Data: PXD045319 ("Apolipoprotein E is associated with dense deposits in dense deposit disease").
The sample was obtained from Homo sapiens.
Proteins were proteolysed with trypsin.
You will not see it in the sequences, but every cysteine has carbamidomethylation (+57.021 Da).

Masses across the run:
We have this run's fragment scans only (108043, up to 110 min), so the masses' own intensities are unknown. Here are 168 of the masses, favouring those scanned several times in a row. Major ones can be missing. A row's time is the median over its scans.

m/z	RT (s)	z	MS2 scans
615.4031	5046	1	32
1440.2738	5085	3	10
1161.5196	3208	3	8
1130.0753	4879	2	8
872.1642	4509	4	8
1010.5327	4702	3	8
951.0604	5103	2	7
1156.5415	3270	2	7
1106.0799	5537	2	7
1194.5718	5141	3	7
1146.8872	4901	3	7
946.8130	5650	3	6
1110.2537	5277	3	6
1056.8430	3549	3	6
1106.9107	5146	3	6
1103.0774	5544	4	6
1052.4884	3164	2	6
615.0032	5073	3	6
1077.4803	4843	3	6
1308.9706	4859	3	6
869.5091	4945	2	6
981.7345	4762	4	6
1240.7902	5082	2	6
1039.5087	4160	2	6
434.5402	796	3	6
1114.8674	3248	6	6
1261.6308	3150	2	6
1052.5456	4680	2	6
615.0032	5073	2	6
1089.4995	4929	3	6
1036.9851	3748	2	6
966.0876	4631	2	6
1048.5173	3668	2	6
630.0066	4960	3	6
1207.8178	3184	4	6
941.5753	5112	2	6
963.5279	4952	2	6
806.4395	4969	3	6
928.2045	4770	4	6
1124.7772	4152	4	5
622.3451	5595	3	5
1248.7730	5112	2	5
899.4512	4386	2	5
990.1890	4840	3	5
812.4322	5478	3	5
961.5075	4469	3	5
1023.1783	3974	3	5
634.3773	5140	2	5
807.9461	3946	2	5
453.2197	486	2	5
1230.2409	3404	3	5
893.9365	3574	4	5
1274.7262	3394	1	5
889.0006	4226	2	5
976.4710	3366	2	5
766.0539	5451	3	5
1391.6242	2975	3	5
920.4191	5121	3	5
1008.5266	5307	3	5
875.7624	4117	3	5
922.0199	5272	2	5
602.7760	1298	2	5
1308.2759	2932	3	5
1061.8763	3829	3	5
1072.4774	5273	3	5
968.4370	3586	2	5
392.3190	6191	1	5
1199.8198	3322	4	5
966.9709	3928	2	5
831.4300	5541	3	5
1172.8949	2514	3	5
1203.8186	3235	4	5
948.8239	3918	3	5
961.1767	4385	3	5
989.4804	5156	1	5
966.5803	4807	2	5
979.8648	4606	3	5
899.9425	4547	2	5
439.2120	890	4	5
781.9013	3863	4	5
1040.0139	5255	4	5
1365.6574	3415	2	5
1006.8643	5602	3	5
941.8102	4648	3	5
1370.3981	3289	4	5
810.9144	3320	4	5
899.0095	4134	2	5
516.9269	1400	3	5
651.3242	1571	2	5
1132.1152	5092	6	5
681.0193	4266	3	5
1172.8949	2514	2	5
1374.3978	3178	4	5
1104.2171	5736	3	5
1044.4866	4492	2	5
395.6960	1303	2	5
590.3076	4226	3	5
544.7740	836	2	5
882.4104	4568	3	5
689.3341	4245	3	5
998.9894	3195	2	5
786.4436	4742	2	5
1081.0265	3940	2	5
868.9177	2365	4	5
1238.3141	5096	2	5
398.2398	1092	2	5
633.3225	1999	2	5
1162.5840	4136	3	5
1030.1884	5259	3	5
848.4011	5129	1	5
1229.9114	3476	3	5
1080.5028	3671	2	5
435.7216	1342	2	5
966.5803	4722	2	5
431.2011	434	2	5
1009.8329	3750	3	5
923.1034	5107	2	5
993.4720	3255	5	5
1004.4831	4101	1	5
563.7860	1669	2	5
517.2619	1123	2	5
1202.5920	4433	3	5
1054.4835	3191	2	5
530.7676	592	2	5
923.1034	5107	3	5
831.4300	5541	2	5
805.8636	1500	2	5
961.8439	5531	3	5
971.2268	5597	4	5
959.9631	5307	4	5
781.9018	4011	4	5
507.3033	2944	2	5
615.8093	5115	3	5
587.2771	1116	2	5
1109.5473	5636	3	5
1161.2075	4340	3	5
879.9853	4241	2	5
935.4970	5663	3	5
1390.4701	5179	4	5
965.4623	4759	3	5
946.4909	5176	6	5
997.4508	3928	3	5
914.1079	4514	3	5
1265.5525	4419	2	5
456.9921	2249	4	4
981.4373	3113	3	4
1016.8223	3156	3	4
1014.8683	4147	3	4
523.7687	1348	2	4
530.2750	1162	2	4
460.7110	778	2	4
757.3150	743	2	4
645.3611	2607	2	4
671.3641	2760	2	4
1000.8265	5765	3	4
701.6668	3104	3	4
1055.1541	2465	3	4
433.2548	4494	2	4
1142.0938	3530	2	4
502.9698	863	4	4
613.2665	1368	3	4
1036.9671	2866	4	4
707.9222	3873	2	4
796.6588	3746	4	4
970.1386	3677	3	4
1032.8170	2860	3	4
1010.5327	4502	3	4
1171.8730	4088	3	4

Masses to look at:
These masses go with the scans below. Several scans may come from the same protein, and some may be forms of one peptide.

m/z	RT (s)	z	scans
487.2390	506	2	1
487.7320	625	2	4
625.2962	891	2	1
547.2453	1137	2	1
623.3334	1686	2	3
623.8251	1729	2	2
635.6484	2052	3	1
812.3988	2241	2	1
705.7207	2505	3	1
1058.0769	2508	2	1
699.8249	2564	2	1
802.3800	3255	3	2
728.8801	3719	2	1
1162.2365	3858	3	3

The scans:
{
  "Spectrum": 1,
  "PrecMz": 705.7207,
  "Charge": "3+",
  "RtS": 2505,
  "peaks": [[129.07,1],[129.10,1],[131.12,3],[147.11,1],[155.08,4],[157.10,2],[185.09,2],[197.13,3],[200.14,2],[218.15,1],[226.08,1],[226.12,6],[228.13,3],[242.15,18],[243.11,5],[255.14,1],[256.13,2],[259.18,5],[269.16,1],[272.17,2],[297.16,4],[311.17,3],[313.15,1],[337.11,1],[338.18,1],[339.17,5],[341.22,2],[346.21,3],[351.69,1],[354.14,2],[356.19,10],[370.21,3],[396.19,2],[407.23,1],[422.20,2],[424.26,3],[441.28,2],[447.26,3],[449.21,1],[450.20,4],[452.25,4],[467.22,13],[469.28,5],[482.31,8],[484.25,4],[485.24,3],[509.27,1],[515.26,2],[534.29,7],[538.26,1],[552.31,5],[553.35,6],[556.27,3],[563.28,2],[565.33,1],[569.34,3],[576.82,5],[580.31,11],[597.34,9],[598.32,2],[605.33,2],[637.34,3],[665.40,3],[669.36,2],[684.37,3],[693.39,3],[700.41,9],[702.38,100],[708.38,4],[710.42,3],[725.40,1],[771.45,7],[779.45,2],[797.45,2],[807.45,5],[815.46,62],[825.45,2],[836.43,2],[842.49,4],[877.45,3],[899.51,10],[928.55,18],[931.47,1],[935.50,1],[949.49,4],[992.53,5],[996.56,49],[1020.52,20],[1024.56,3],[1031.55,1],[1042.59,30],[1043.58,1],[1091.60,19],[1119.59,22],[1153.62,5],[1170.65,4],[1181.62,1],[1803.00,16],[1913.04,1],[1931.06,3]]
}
Matches:
1. SPQPARPGSAAVPGAAFAPIPR 99%
Assignments: 157.10 is a2; 185.09 is b2; 226.12 is int PGA; 255.14 is y2-NH3; 272.17 is y2; 297.16 is int QPA; 313.15 is b3; 482.31 is y4; 515.26 is int PGAAFA; 553.35 is y5; 637.34 is b6; 700.41 is y6; 708.38 is b16^2; 771.45 is y7; 842.49 is y8; 899.51 is y9; 931.47 is b10-H2O; 949.49 is b10; 992.53 is a11; 996.56 is y10; 1020.52 is b11; 1091.60 is a12; 1119.59 is b12; 1803.00 is y19; 1913.04 is y20-H2O; 1931.06 is y20
Probable second peptide in the scan: GALQNIIPASTGAAK, 2+, precursor 706.40. Ions: 129.07 is b2; 147.11 is y1; 218.15 is y2; 242.15 is b3; 346.21 is y4; 370.21 is b4; 447.26 is y5; 484.25 is b5; 534.29 is y6; 597.34 is b6; 605.33 is y7; 702.38 is y8; 710.42 is b7; 815.46 is y9; 928.55 is y10; 1042.59 is y11; 1170.65 is y12

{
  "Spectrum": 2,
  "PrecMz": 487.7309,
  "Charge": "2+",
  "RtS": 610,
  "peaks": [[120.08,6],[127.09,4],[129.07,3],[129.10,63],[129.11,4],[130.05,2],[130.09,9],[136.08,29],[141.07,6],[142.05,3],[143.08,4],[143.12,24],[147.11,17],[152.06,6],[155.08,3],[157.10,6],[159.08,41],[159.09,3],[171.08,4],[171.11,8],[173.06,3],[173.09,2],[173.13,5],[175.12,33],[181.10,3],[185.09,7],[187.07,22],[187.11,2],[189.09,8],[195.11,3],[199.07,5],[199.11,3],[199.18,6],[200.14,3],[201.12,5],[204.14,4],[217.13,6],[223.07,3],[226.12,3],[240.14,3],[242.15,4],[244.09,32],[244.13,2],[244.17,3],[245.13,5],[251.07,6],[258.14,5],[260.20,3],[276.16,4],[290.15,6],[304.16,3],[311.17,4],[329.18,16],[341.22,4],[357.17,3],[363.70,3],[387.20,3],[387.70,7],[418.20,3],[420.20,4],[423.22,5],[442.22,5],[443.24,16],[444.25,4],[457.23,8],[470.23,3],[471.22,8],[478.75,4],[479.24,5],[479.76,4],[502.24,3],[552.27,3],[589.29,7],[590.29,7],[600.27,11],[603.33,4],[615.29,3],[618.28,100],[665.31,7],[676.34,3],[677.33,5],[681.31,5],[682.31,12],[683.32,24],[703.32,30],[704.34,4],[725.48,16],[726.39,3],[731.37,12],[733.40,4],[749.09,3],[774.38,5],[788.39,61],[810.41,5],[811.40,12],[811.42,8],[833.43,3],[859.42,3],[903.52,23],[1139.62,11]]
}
Matches:
1. N[Deamidated]AGIEAQDR 99%
Assignments: 129.11 is imm. R; 159.08 is a2; 175.12 is y1; 187.07 is b2; 242.15 is int AGI; 244.09 is b3; 245.13 is y4^2; 290.15 is y2; 329.18 is a4; 357.17 is b4; 418.20 is y3; 600.27 is y5-H2O; 618.28 is y5; 731.37 is y6; 788.39 is y7; 859.42 is y8

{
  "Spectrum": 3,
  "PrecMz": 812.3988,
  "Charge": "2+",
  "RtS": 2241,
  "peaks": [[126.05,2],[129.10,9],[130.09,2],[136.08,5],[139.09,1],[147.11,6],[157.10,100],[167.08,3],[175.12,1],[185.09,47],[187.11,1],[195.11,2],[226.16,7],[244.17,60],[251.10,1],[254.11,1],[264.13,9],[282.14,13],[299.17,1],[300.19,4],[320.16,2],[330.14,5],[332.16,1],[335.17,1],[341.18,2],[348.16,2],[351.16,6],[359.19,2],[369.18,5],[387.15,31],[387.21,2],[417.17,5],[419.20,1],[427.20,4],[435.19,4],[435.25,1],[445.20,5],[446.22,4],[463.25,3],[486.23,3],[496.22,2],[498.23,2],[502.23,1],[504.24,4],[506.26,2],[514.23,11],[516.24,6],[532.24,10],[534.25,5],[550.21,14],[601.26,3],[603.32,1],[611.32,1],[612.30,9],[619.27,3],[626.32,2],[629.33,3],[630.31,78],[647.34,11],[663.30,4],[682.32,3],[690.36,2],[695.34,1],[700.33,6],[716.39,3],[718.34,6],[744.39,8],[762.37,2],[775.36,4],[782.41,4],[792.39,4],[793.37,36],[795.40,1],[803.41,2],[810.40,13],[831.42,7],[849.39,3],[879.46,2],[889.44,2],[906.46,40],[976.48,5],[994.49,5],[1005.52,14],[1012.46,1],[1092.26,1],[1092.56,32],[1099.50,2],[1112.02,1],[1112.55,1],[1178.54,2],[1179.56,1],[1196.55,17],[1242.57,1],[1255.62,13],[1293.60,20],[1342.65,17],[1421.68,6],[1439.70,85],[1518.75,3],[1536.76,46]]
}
Matches:
1. SPPSYSVLYPSSDPK 99%
Assignments: 129.10 is y1-H2O; 130.09 is y1-NH3; 136.08 is imm. Y; 147.11 is y1; 157.10 is a2; 167.08 is b2-H2O; 185.09 is b2; 187.11 is int SV; 195.11 is int PP; 226.16 is y2-H2O; 244.17 is y2; 251.10 is int SY; 264.13 is b3-H2O; 282.14 is b3; 300.19 is int SVL; 330.14 is int PSY-H2O; 341.18 is y3-H2O; 348.16 is int PSY; 351.16 is b4-H2O; 359.19 is y3; 387.15 is int PSSD; 435.19 is int PSYS; 446.22 is y4; 463.25 is int YSVL; 504.24 is a5; 514.23 is b5-H2O; 532.24 is b5; 534.25 is int PSYSV; 601.26 is b6-H2O; 612.30 is y6-H2O; 619.27 is b6; 630.31 is y6; 647.34 is int PSYSVL; 700.33 is b7-H2O; 718.34 is b7; 775.36 is y7-H2O; 793.37 is y7; 831.42 is b8; 906.46 is y8; 976.48 is b9-H2O; 994.49 is b9; 1005.52 is y9; 1092.56 is y10; 1255.62 is y11; 1342.65 is y12; 1421.68 is y13-H2O; 1439.70 is y13; 1518.75 is y14-H2O; 1536.76 is y14

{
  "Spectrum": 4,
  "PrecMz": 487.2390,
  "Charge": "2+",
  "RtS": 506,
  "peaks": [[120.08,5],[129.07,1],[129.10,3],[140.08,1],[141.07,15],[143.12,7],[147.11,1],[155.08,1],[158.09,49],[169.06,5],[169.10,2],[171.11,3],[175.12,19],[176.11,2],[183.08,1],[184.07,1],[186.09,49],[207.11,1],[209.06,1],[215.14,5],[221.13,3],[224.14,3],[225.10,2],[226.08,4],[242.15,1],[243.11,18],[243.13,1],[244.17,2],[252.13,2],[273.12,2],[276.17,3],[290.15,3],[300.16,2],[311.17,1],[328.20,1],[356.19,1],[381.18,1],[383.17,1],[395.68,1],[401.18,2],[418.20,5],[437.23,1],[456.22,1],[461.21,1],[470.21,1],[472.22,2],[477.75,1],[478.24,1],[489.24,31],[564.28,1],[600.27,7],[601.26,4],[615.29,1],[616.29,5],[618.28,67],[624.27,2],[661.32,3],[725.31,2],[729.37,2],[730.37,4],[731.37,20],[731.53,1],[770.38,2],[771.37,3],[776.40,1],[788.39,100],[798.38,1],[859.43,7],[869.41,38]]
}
Against scan 2, the neutral mass is about 0.98 Da lighter. The peaks in common include that scan's y1, y2, y3, y5, y6, y7 and y8. Shifted by that mass: scan 2's b2 to 186.09, b3 to 243.11, b4 to 356.19.
Matches:
1. NAGIEAQDR 99%
Assignments: 129.07 is int AG; 143.12 is int GI-CO; 158.09 is a2; 169.06 is b2-NH3; 171.11 is int GI; 175.12 is y1; 186.09 is b2; 215.14 is int IE-CO; 225.10 is b3-H2O; 226.08 is b3-NH3; 242.15 is int AGI; 243.11 is b3; 243.13 is int IE; 273.12 is y2-NH3; 290.15 is y2; 300.16 is int GIE; 328.20 is a4; 356.19 is b4; 401.18 is y3-NH3; 418.20 is y3; 472.22 is y4-NH3; 489.24 is y4; 600.27 is y5-H2O; 601.26 is y5-NH3; 618.28 is y5; 731.37 is y6; 770.38 is y7-H2O; 771.37 is y7-NH3; 788.39 is y7; 859.43 is y8

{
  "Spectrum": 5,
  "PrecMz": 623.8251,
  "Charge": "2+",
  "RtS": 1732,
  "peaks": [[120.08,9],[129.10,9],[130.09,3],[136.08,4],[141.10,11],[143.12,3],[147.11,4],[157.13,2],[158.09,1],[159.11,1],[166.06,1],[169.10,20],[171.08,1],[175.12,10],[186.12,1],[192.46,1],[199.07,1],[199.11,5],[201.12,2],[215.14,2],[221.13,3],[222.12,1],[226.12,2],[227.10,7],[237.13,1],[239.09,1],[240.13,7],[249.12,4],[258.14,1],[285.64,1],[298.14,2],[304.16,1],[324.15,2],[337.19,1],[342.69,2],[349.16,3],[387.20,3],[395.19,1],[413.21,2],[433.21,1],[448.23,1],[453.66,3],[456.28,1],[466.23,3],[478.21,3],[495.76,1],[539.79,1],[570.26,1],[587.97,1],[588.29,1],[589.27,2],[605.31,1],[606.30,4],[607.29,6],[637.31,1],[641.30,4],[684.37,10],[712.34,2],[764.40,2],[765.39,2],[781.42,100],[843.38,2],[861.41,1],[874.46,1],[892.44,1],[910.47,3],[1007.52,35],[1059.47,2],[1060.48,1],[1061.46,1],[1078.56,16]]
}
Matches:
1. APAPQ[Deamidated]PPSLPDR 99%
Assignments: 141.10 is a2; 158.09 is y1-NH3; 169.10 is b2; 175.12 is y1; 199.11 is int PQ[Deamidated]-CO; 201.12 is int SL; 222.12 is b3-H2O; 227.10 is int PQ[Deamidated]; 240.13 is b3; 298.14 is int APQ[Deamidated]; 337.19 is b4; 342.69 is y6^2; 387.20 is y3; 395.19 is int PAPQ[Deamidated]; 466.23 is b5; 684.37 is y6; 781.42 is y7; 910.47 is y8; 1007.52 is y9; 1078.56 is y10

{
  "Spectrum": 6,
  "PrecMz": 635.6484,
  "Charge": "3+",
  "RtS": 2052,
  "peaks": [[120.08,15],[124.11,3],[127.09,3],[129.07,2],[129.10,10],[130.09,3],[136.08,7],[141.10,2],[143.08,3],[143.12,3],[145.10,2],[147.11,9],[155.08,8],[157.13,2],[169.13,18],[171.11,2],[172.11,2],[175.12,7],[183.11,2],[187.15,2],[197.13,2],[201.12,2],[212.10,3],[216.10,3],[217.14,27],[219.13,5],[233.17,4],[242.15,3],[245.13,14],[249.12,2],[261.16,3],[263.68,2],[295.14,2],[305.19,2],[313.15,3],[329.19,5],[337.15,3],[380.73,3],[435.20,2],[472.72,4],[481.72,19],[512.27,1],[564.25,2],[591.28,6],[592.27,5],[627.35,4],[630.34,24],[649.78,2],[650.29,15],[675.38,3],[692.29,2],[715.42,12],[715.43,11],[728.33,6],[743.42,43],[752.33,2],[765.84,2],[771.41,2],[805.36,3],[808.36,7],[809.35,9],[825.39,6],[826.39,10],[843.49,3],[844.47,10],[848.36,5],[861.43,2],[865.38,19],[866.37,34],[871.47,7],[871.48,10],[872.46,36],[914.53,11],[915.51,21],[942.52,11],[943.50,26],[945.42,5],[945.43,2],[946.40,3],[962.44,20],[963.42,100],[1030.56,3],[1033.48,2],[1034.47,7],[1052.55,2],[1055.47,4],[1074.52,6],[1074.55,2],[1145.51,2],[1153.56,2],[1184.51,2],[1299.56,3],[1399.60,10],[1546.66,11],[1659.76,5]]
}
Matches:
1. TARPFGIQ[Deamidated]APGGTSQMER 60%
2. TARPFGIQAPGGTSQ[Deamidated]MER 35%
Assignments, assuming the first: 120.08 is imm. F; 145.10 is a2; 155.08 is b2-H2O; 175.12 is y1; 212.10 is int PGG; 216.10 is int GGT; 313.15 is int PGGT; 329.19 is b3; 435.20 is y3; 472.72 is y9-H2O^2; 481.72 is y9^2; 512.27 is b10-NH3^2; 630.34 is b6; 650.29 is y5; 715.43 is a7; 743.42 is b7; 808.36 is y7; 844.47 is a8; 848.36 is y8-NH3; 865.38 is y8; 872.46 is b8; 943.50 is b9; 945.42 is y9-NH3; 962.44 is y9; 1033.48 is y10

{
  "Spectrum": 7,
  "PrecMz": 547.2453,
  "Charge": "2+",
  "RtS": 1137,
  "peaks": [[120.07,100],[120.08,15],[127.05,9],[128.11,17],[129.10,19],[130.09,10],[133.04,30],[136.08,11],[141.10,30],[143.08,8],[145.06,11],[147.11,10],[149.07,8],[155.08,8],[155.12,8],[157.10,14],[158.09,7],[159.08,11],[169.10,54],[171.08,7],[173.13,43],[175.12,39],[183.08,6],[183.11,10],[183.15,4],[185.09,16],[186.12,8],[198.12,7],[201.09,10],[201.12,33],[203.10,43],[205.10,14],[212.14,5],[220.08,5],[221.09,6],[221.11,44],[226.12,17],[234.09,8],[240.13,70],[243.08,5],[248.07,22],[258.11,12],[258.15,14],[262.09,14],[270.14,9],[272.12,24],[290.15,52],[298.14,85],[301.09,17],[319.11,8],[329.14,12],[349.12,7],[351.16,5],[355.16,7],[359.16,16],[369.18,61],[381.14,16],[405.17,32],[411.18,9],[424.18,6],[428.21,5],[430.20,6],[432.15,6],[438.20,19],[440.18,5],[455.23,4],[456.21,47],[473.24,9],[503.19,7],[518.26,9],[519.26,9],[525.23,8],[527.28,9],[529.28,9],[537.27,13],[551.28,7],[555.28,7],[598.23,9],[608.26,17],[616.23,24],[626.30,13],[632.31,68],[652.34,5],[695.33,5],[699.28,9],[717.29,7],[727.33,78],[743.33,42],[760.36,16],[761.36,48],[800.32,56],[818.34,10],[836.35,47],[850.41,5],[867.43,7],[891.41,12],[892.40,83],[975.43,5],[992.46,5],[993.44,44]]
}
Matches:
1. GSLPAEASCTT 99%
Assignments: 120.07 is y1; 127.05 is b2-H2O; 133.04 is imm. C(cam); 145.06 is b2; 203.10 is y2-H2O; 221.11 is y2; 240.13 is b3-H2O; 258.15 is b3; 381.14 is y3; 527.28 is a6; 537.27 is b6-H2O; 555.28 is b6; 695.33 is b8-H2O; 818.34 is y8-H2O; 836.35 is y8

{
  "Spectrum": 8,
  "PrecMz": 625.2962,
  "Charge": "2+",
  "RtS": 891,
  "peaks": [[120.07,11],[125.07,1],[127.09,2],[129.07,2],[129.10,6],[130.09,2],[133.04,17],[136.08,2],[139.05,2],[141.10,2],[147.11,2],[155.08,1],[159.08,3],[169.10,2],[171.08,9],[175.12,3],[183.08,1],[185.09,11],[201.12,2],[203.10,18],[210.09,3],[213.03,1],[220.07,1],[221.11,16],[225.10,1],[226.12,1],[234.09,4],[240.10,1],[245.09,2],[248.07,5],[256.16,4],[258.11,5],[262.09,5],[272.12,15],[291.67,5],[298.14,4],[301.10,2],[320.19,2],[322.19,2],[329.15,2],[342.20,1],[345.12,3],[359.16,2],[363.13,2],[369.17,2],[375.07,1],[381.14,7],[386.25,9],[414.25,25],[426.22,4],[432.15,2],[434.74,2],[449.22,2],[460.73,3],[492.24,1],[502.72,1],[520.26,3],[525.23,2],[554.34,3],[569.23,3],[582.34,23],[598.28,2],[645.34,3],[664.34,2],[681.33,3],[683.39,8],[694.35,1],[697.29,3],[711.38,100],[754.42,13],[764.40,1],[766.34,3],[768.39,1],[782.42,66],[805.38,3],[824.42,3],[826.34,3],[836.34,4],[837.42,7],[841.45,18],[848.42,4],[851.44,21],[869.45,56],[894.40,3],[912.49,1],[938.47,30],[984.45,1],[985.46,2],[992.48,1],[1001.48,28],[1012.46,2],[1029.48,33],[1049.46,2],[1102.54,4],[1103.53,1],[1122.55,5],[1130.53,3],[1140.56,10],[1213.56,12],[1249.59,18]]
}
Compared with scan 7, this peptide measures about 156.10 Da heavier. Shared peaks include scan 7's y1, y2, y3 and y8. Shifted by that mass: that scan's b3 to 414.25 (b4 here), b6 to 711.38 (b7 here).
Matches:
1. RGSLPAEASCTT 99%
Assignments: 120.07 is y1; 133.04 is imm. C(cam); 141.10 is int PA-CO; 159.08 is int AS; 169.10 is int PA; 201.12 is int SL; 203.10 is y2-H2O; 220.07 is int SC-CO; 221.11 is y2; 234.09 is int CT-CO; 248.07 is int SC; 262.09 is int CT; 272.12 is int AEA; 291.67 is b6^2; 298.14 is int PAE; 359.16 is int AEAS; 363.13 is y3-H2O; 369.17 is int PAEA; 381.14 is y3; 386.25 is a4; 414.25 is b4; 426.22 is b9-H2O^2; 554.34 is a6; 582.34 is b6; 683.39 is a7; 694.35 is b7-NH3; 711.38 is b7; 754.42 is a8; 782.42 is b8; 836.34 is y8; 841.45 is a9; 851.44 is b9-H2O; 869.45 is b9; 1001.48 is a10; 1012.46 is b10-NH3; 1029.48 is b10; 1130.53 is b11; 1249.59 is precursor
Probable second peptide in the scan: HSQTDQEPM[Oxidation]CPVGMNK, 3+, precursor 625.60. Ions: 147.11 is y1; 225.10 is b2; 449.22 is y4; 569.23 is b5; 645.34 is y6; 697.29 is b6; 826.34 is b7; 1049.46 is y9

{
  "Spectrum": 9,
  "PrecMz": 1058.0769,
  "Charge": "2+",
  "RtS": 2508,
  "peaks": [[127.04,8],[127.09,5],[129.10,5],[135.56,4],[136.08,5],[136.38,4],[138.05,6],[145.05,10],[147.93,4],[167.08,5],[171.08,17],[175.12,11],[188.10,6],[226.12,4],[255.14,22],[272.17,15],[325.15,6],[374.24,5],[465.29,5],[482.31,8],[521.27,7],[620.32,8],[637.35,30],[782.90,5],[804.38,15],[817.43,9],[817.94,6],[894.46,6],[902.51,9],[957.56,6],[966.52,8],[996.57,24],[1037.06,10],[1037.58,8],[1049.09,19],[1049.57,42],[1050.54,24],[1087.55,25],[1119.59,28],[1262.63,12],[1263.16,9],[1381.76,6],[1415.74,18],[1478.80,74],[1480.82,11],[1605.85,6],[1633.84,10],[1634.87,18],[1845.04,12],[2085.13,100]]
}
Same neutral mass as scan 1, at another charge and at about the same time. Shared peaks include scan 1's b6, b12, y2, y4 and y10.
Matches:
1. SPQPARPGSAAVPGAAFAPIPR 90%
Assignments: 167.08 is b2-H2O; 175.12 is y1; 226.12 is int PQ; 255.14 is y2-NH3; 272.17 is y2; 465.29 is y4-NH3; 482.31 is y4; 620.32 is b6-NH3; 637.35 is b6; 817.43 is b18^2; 996.57 is y10; 1049.57 is precursor-NH3^2; 1119.59 is b12; 1381.76 is y15; 1415.74 is b16; 1478.80 is y16; 1605.85 is a18; 1633.84 is b18

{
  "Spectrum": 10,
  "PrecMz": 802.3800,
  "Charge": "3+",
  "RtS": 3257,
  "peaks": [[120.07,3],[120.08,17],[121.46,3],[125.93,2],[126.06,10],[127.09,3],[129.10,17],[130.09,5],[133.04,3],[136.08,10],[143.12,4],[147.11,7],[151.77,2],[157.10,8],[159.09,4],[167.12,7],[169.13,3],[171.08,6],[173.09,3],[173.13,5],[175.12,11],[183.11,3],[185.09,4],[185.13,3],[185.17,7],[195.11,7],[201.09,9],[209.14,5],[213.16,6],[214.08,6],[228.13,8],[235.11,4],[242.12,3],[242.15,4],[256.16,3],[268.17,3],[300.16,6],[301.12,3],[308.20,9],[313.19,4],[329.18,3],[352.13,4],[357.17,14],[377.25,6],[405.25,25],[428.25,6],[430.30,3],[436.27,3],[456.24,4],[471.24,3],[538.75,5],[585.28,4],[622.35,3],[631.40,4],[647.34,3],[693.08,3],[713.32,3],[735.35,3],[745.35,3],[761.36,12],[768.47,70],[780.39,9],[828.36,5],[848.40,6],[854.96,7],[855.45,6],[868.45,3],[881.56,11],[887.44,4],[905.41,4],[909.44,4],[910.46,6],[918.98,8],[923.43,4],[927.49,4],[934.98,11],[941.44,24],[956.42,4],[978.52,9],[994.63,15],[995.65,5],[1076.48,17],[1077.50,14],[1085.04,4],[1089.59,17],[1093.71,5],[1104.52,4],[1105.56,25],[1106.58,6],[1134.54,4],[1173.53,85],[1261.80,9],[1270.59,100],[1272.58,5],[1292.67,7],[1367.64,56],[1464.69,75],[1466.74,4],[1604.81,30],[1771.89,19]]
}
Matches:
1. GSSMSSPPPLPPPPPMSPSWSER 99%
Assignments: 159.09 is imm. W; 167.12 is int PP-CO; 175.12 is y1; 185.09 is int SP; 195.11 is int PP; 214.08 is b3-H2O; 308.20 is int PPL; 405.25 is int PPPL; 538.75 is y9^2; 761.36 is y6; 780.39 is y14-H2O^2; 828.36 is b9; 848.40 is y7; 923.43 is b10-H2O; 934.98 is y17^2; 941.44 is b10; 1076.48 is y9; 1173.53 is y10; 1270.59 is y11; 1367.64 is y12; 1464.69 is y13; 1771.89 is y16
Probable second peptide in the scan: GVAEVLQDGDCPAVLIPSKPLAR, 3+, precursor 802.43. Ions: 157.10 is b2; 228.13 is b3; 768.47 is y7; 881.56 is y8; 1093.71 is y10; 1261.80 is y12

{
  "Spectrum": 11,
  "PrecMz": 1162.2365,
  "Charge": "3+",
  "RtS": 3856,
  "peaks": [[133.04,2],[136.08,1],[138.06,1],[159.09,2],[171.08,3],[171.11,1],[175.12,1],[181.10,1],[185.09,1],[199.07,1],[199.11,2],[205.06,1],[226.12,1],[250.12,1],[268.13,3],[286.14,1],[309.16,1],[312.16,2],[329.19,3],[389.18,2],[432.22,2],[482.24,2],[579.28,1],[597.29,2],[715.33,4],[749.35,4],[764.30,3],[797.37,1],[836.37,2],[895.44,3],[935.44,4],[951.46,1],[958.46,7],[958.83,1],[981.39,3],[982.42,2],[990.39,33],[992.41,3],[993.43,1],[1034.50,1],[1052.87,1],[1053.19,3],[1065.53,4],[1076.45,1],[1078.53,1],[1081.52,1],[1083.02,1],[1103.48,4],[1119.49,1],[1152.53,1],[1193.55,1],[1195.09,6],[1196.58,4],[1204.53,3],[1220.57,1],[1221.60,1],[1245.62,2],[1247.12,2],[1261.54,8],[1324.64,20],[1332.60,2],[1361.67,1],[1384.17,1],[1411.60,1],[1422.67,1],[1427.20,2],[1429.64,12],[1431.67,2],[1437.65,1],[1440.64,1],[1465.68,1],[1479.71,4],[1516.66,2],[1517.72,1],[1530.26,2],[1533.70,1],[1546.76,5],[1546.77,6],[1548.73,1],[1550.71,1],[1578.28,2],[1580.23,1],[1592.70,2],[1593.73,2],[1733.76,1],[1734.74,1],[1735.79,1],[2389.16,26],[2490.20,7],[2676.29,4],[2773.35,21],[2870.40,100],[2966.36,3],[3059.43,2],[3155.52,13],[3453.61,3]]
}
Matches:
1. ESLPTSPPWTPGASRPPSSLDGWVSPGPWEPGR 90%
Assignments: 159.09 is imm. W; 171.11 is int PT-CO; 175.12 is y1; 181.10 is int PT-H2O; 185.09 is int SP; 199.07 is b2-H2O; 199.11 is int PT; 226.12 is int PGA; 268.13 is int PTS-H2O; 286.14 is int PTS; 312.16 is b3-H2O; 329.19 is y3; 482.24 is int PPWT; 597.29 is b6-H2O; 895.44 is y8; 958.46 is b19-NH3^2; 1078.53 is b10-H2O; 1081.52 is y10; 1195.09 is y23^2; 1245.62 is y24^2; 1324.64 is y12; 1427.20 is y27-NH3^2; 1546.77 is b15-H2O; 1578.28 is y30^2; 2389.16 is y23; 2490.20 is y24; 2676.29 is y25; 2773.35 is y26; 2870.40 is y27; 3155.52 is y30

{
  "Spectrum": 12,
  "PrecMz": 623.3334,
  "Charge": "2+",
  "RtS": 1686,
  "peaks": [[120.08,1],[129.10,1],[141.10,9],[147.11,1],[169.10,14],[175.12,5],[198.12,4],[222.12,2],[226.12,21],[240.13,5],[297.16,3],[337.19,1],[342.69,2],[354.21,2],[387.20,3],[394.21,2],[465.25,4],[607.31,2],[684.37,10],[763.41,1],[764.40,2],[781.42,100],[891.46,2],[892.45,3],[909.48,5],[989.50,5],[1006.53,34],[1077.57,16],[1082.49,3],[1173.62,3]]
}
Against scan 5, this peptide measures about 0.98 Da lighter. Recurring here: that scan's b2, b3, b4, y1, y3, y6, y6^2 and y7. Shifted by that mass: that scan's b5 to 465.25, y8 to 909.48, y9 to 1006.53, y10 to 1077.57.
Matches:
1. APAPQPPSLPDR 99%
Assignments: 141.10 is a2; 169.10 is b2; 175.12 is y1; 198.12 is int PQ-CO; 222.12 is b3-H2O; 226.12 is int PQ; 240.13 is b3; 297.16 is int APQ; 337.19 is b4; 342.69 is y6^2; 387.20 is y3; 394.21 is int PAPQ; 465.25 is b5; 607.31 is int PPSLPD; 684.37 is y6; 763.41 is y7-H2O; 764.40 is y7-NH3; 781.42 is y7; 891.46 is y8-H2O; 892.45 is y8-NH3; 909.48 is y8; 989.50 is y9-NH3; 1006.53 is y9; 1077.57 is y10

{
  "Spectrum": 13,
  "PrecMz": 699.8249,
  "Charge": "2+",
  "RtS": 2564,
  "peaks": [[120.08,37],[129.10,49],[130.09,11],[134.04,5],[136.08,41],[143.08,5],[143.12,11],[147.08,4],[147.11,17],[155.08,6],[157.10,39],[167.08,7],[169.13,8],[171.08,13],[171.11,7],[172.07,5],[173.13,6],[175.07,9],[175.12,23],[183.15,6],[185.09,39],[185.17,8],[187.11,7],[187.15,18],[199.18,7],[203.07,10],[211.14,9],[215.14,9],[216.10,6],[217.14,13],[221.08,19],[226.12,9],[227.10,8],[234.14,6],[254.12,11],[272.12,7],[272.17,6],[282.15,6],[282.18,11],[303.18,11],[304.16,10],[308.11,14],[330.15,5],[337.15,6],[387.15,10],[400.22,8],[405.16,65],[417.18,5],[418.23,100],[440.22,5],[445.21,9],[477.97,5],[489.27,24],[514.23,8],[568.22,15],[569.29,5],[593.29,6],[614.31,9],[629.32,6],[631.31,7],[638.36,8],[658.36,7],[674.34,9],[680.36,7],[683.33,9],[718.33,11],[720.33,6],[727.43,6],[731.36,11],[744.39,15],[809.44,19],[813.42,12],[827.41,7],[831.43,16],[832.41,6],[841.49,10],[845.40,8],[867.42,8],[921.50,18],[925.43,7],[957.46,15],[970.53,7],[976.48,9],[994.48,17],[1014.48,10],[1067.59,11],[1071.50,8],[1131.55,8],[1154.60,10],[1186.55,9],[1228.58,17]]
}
Compared with scan 3, the neutral mass is about 225.15 Da lighter. The peaks in common include that scan's b2, b3, b7, b8 and b9. Shifted by that mass: scan 3's y3 to 134.04 (y1 here), y4 to 221.08 (y2 here), y6 to 405.16 (y4 here), y7 to 568.22 (y5 here), y10 to 867.42 (y8 here).
Matches:
1. SPPSYSVLYPSSD 99%
Assignments: 134.04 is y1; 136.08 is imm. Y; 157.10 is a2; 167.08 is b2-H2O; 185.09 is b2; 203.07 is y2-H2O; 221.08 is y2; 254.12 is int PSS-H2O; 272.12 is int PSS; 282.15 is b3; 308.11 is y3; 387.15 is y4-H2O; 405.16 is y4; 445.21 is int PPSY; 514.23 is b5-H2O; 568.22 is y5; 631.31 is int PPSYSV; 718.33 is b7; 813.42 is b8-H2O; 831.43 is b8; 867.42 is y8; 976.48 is b9-H2O; 994.48 is b9

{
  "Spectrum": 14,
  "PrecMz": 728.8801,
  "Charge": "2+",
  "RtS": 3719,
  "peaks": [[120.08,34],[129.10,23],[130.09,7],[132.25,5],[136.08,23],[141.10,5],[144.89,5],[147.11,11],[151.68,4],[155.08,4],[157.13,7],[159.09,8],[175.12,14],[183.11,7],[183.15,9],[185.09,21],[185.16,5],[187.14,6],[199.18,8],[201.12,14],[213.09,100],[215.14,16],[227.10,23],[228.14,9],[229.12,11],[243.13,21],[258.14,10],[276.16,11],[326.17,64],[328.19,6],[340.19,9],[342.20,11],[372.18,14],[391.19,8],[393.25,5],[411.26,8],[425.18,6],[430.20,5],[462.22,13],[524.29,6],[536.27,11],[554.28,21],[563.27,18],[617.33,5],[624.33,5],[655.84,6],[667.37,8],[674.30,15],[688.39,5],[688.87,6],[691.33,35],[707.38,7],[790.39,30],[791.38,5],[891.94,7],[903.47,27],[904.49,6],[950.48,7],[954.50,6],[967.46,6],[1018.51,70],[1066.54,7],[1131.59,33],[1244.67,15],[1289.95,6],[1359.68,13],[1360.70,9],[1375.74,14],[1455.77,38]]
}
Matches:
1. PDLLDLVQTADEK 99%
Assignments: 129.10 is y1-H2O; 130.09 is y1-NH3; 147.11 is y1; 185.09 is a2; 201.12 is int DL-CO; 213.09 is b2; 228.14 is int VQ; 229.12 is int DL; 258.14 is y2-H2O; 276.16 is y2; 326.17 is b3; 328.19 is int DLV; 342.20 is int DLL; 391.19 is y3; 462.22 is y4; 536.27 is b5-H2O; 554.28 is b5; 563.27 is y5; 667.37 is b6; 674.30 is y6-NH3; 691.33 is y6; 790.39 is y7; 903.47 is y8; 1018.51 is y9; 1131.59 is y10; 1244.67 is y11

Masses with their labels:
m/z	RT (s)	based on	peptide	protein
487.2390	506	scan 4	NAGIEAQDR	SYNPO
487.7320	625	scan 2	N[Deamidated]AGIEAQDR	SYNPO
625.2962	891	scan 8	RGSLPAEASCTT	SYNPO
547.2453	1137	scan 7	GSLPAEASCTT	SYNPO
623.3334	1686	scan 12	APAPQPPSLPDR	SYNPO (or a close relative)
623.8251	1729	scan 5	APAPQ[Deamidated]PPSLPDR	SYNPO (or a close relative)
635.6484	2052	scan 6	TARPFGIQ[Deamidated]APGGTSQMER (site uncertain)	SYNPO (or a close relative)
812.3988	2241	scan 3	SPPSYSVLYPSSDPK	SYNPO (or a close relative)
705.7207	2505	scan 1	SPQPARPGSAAVPGAAFAPIPR	SYNPO
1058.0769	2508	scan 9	SPQPARPGSAAVPGAAFAPIPR	SYNPO
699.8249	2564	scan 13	SPPSYSVLYPSSD	SYNPO (or a close relative)
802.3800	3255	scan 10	GSSMSSPPPLPPPPPMSPSWSER	SYNPO
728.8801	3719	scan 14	PDLLDLVQTADEK	SYNPO (or a close relative)
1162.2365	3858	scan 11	ESLPTSPPWTPGASRPPSSLDGWVSPGPWEPGR	SYNPO

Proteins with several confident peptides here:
- Scans 1, 2, 3, 4, 5, 6, 7, 8, 9, 10, 11, 12, 13 and 14: 11 peptides of Isoform 2 of Synaptopodin (SYNPO, Q8N3V7-2). These scans cover residues 239-256, 269-280, 336-350, 393-405, 670-678, 680-735, 804-825 and 892-903 of its 903 residues. 5 of the peptides could also come from a close relative.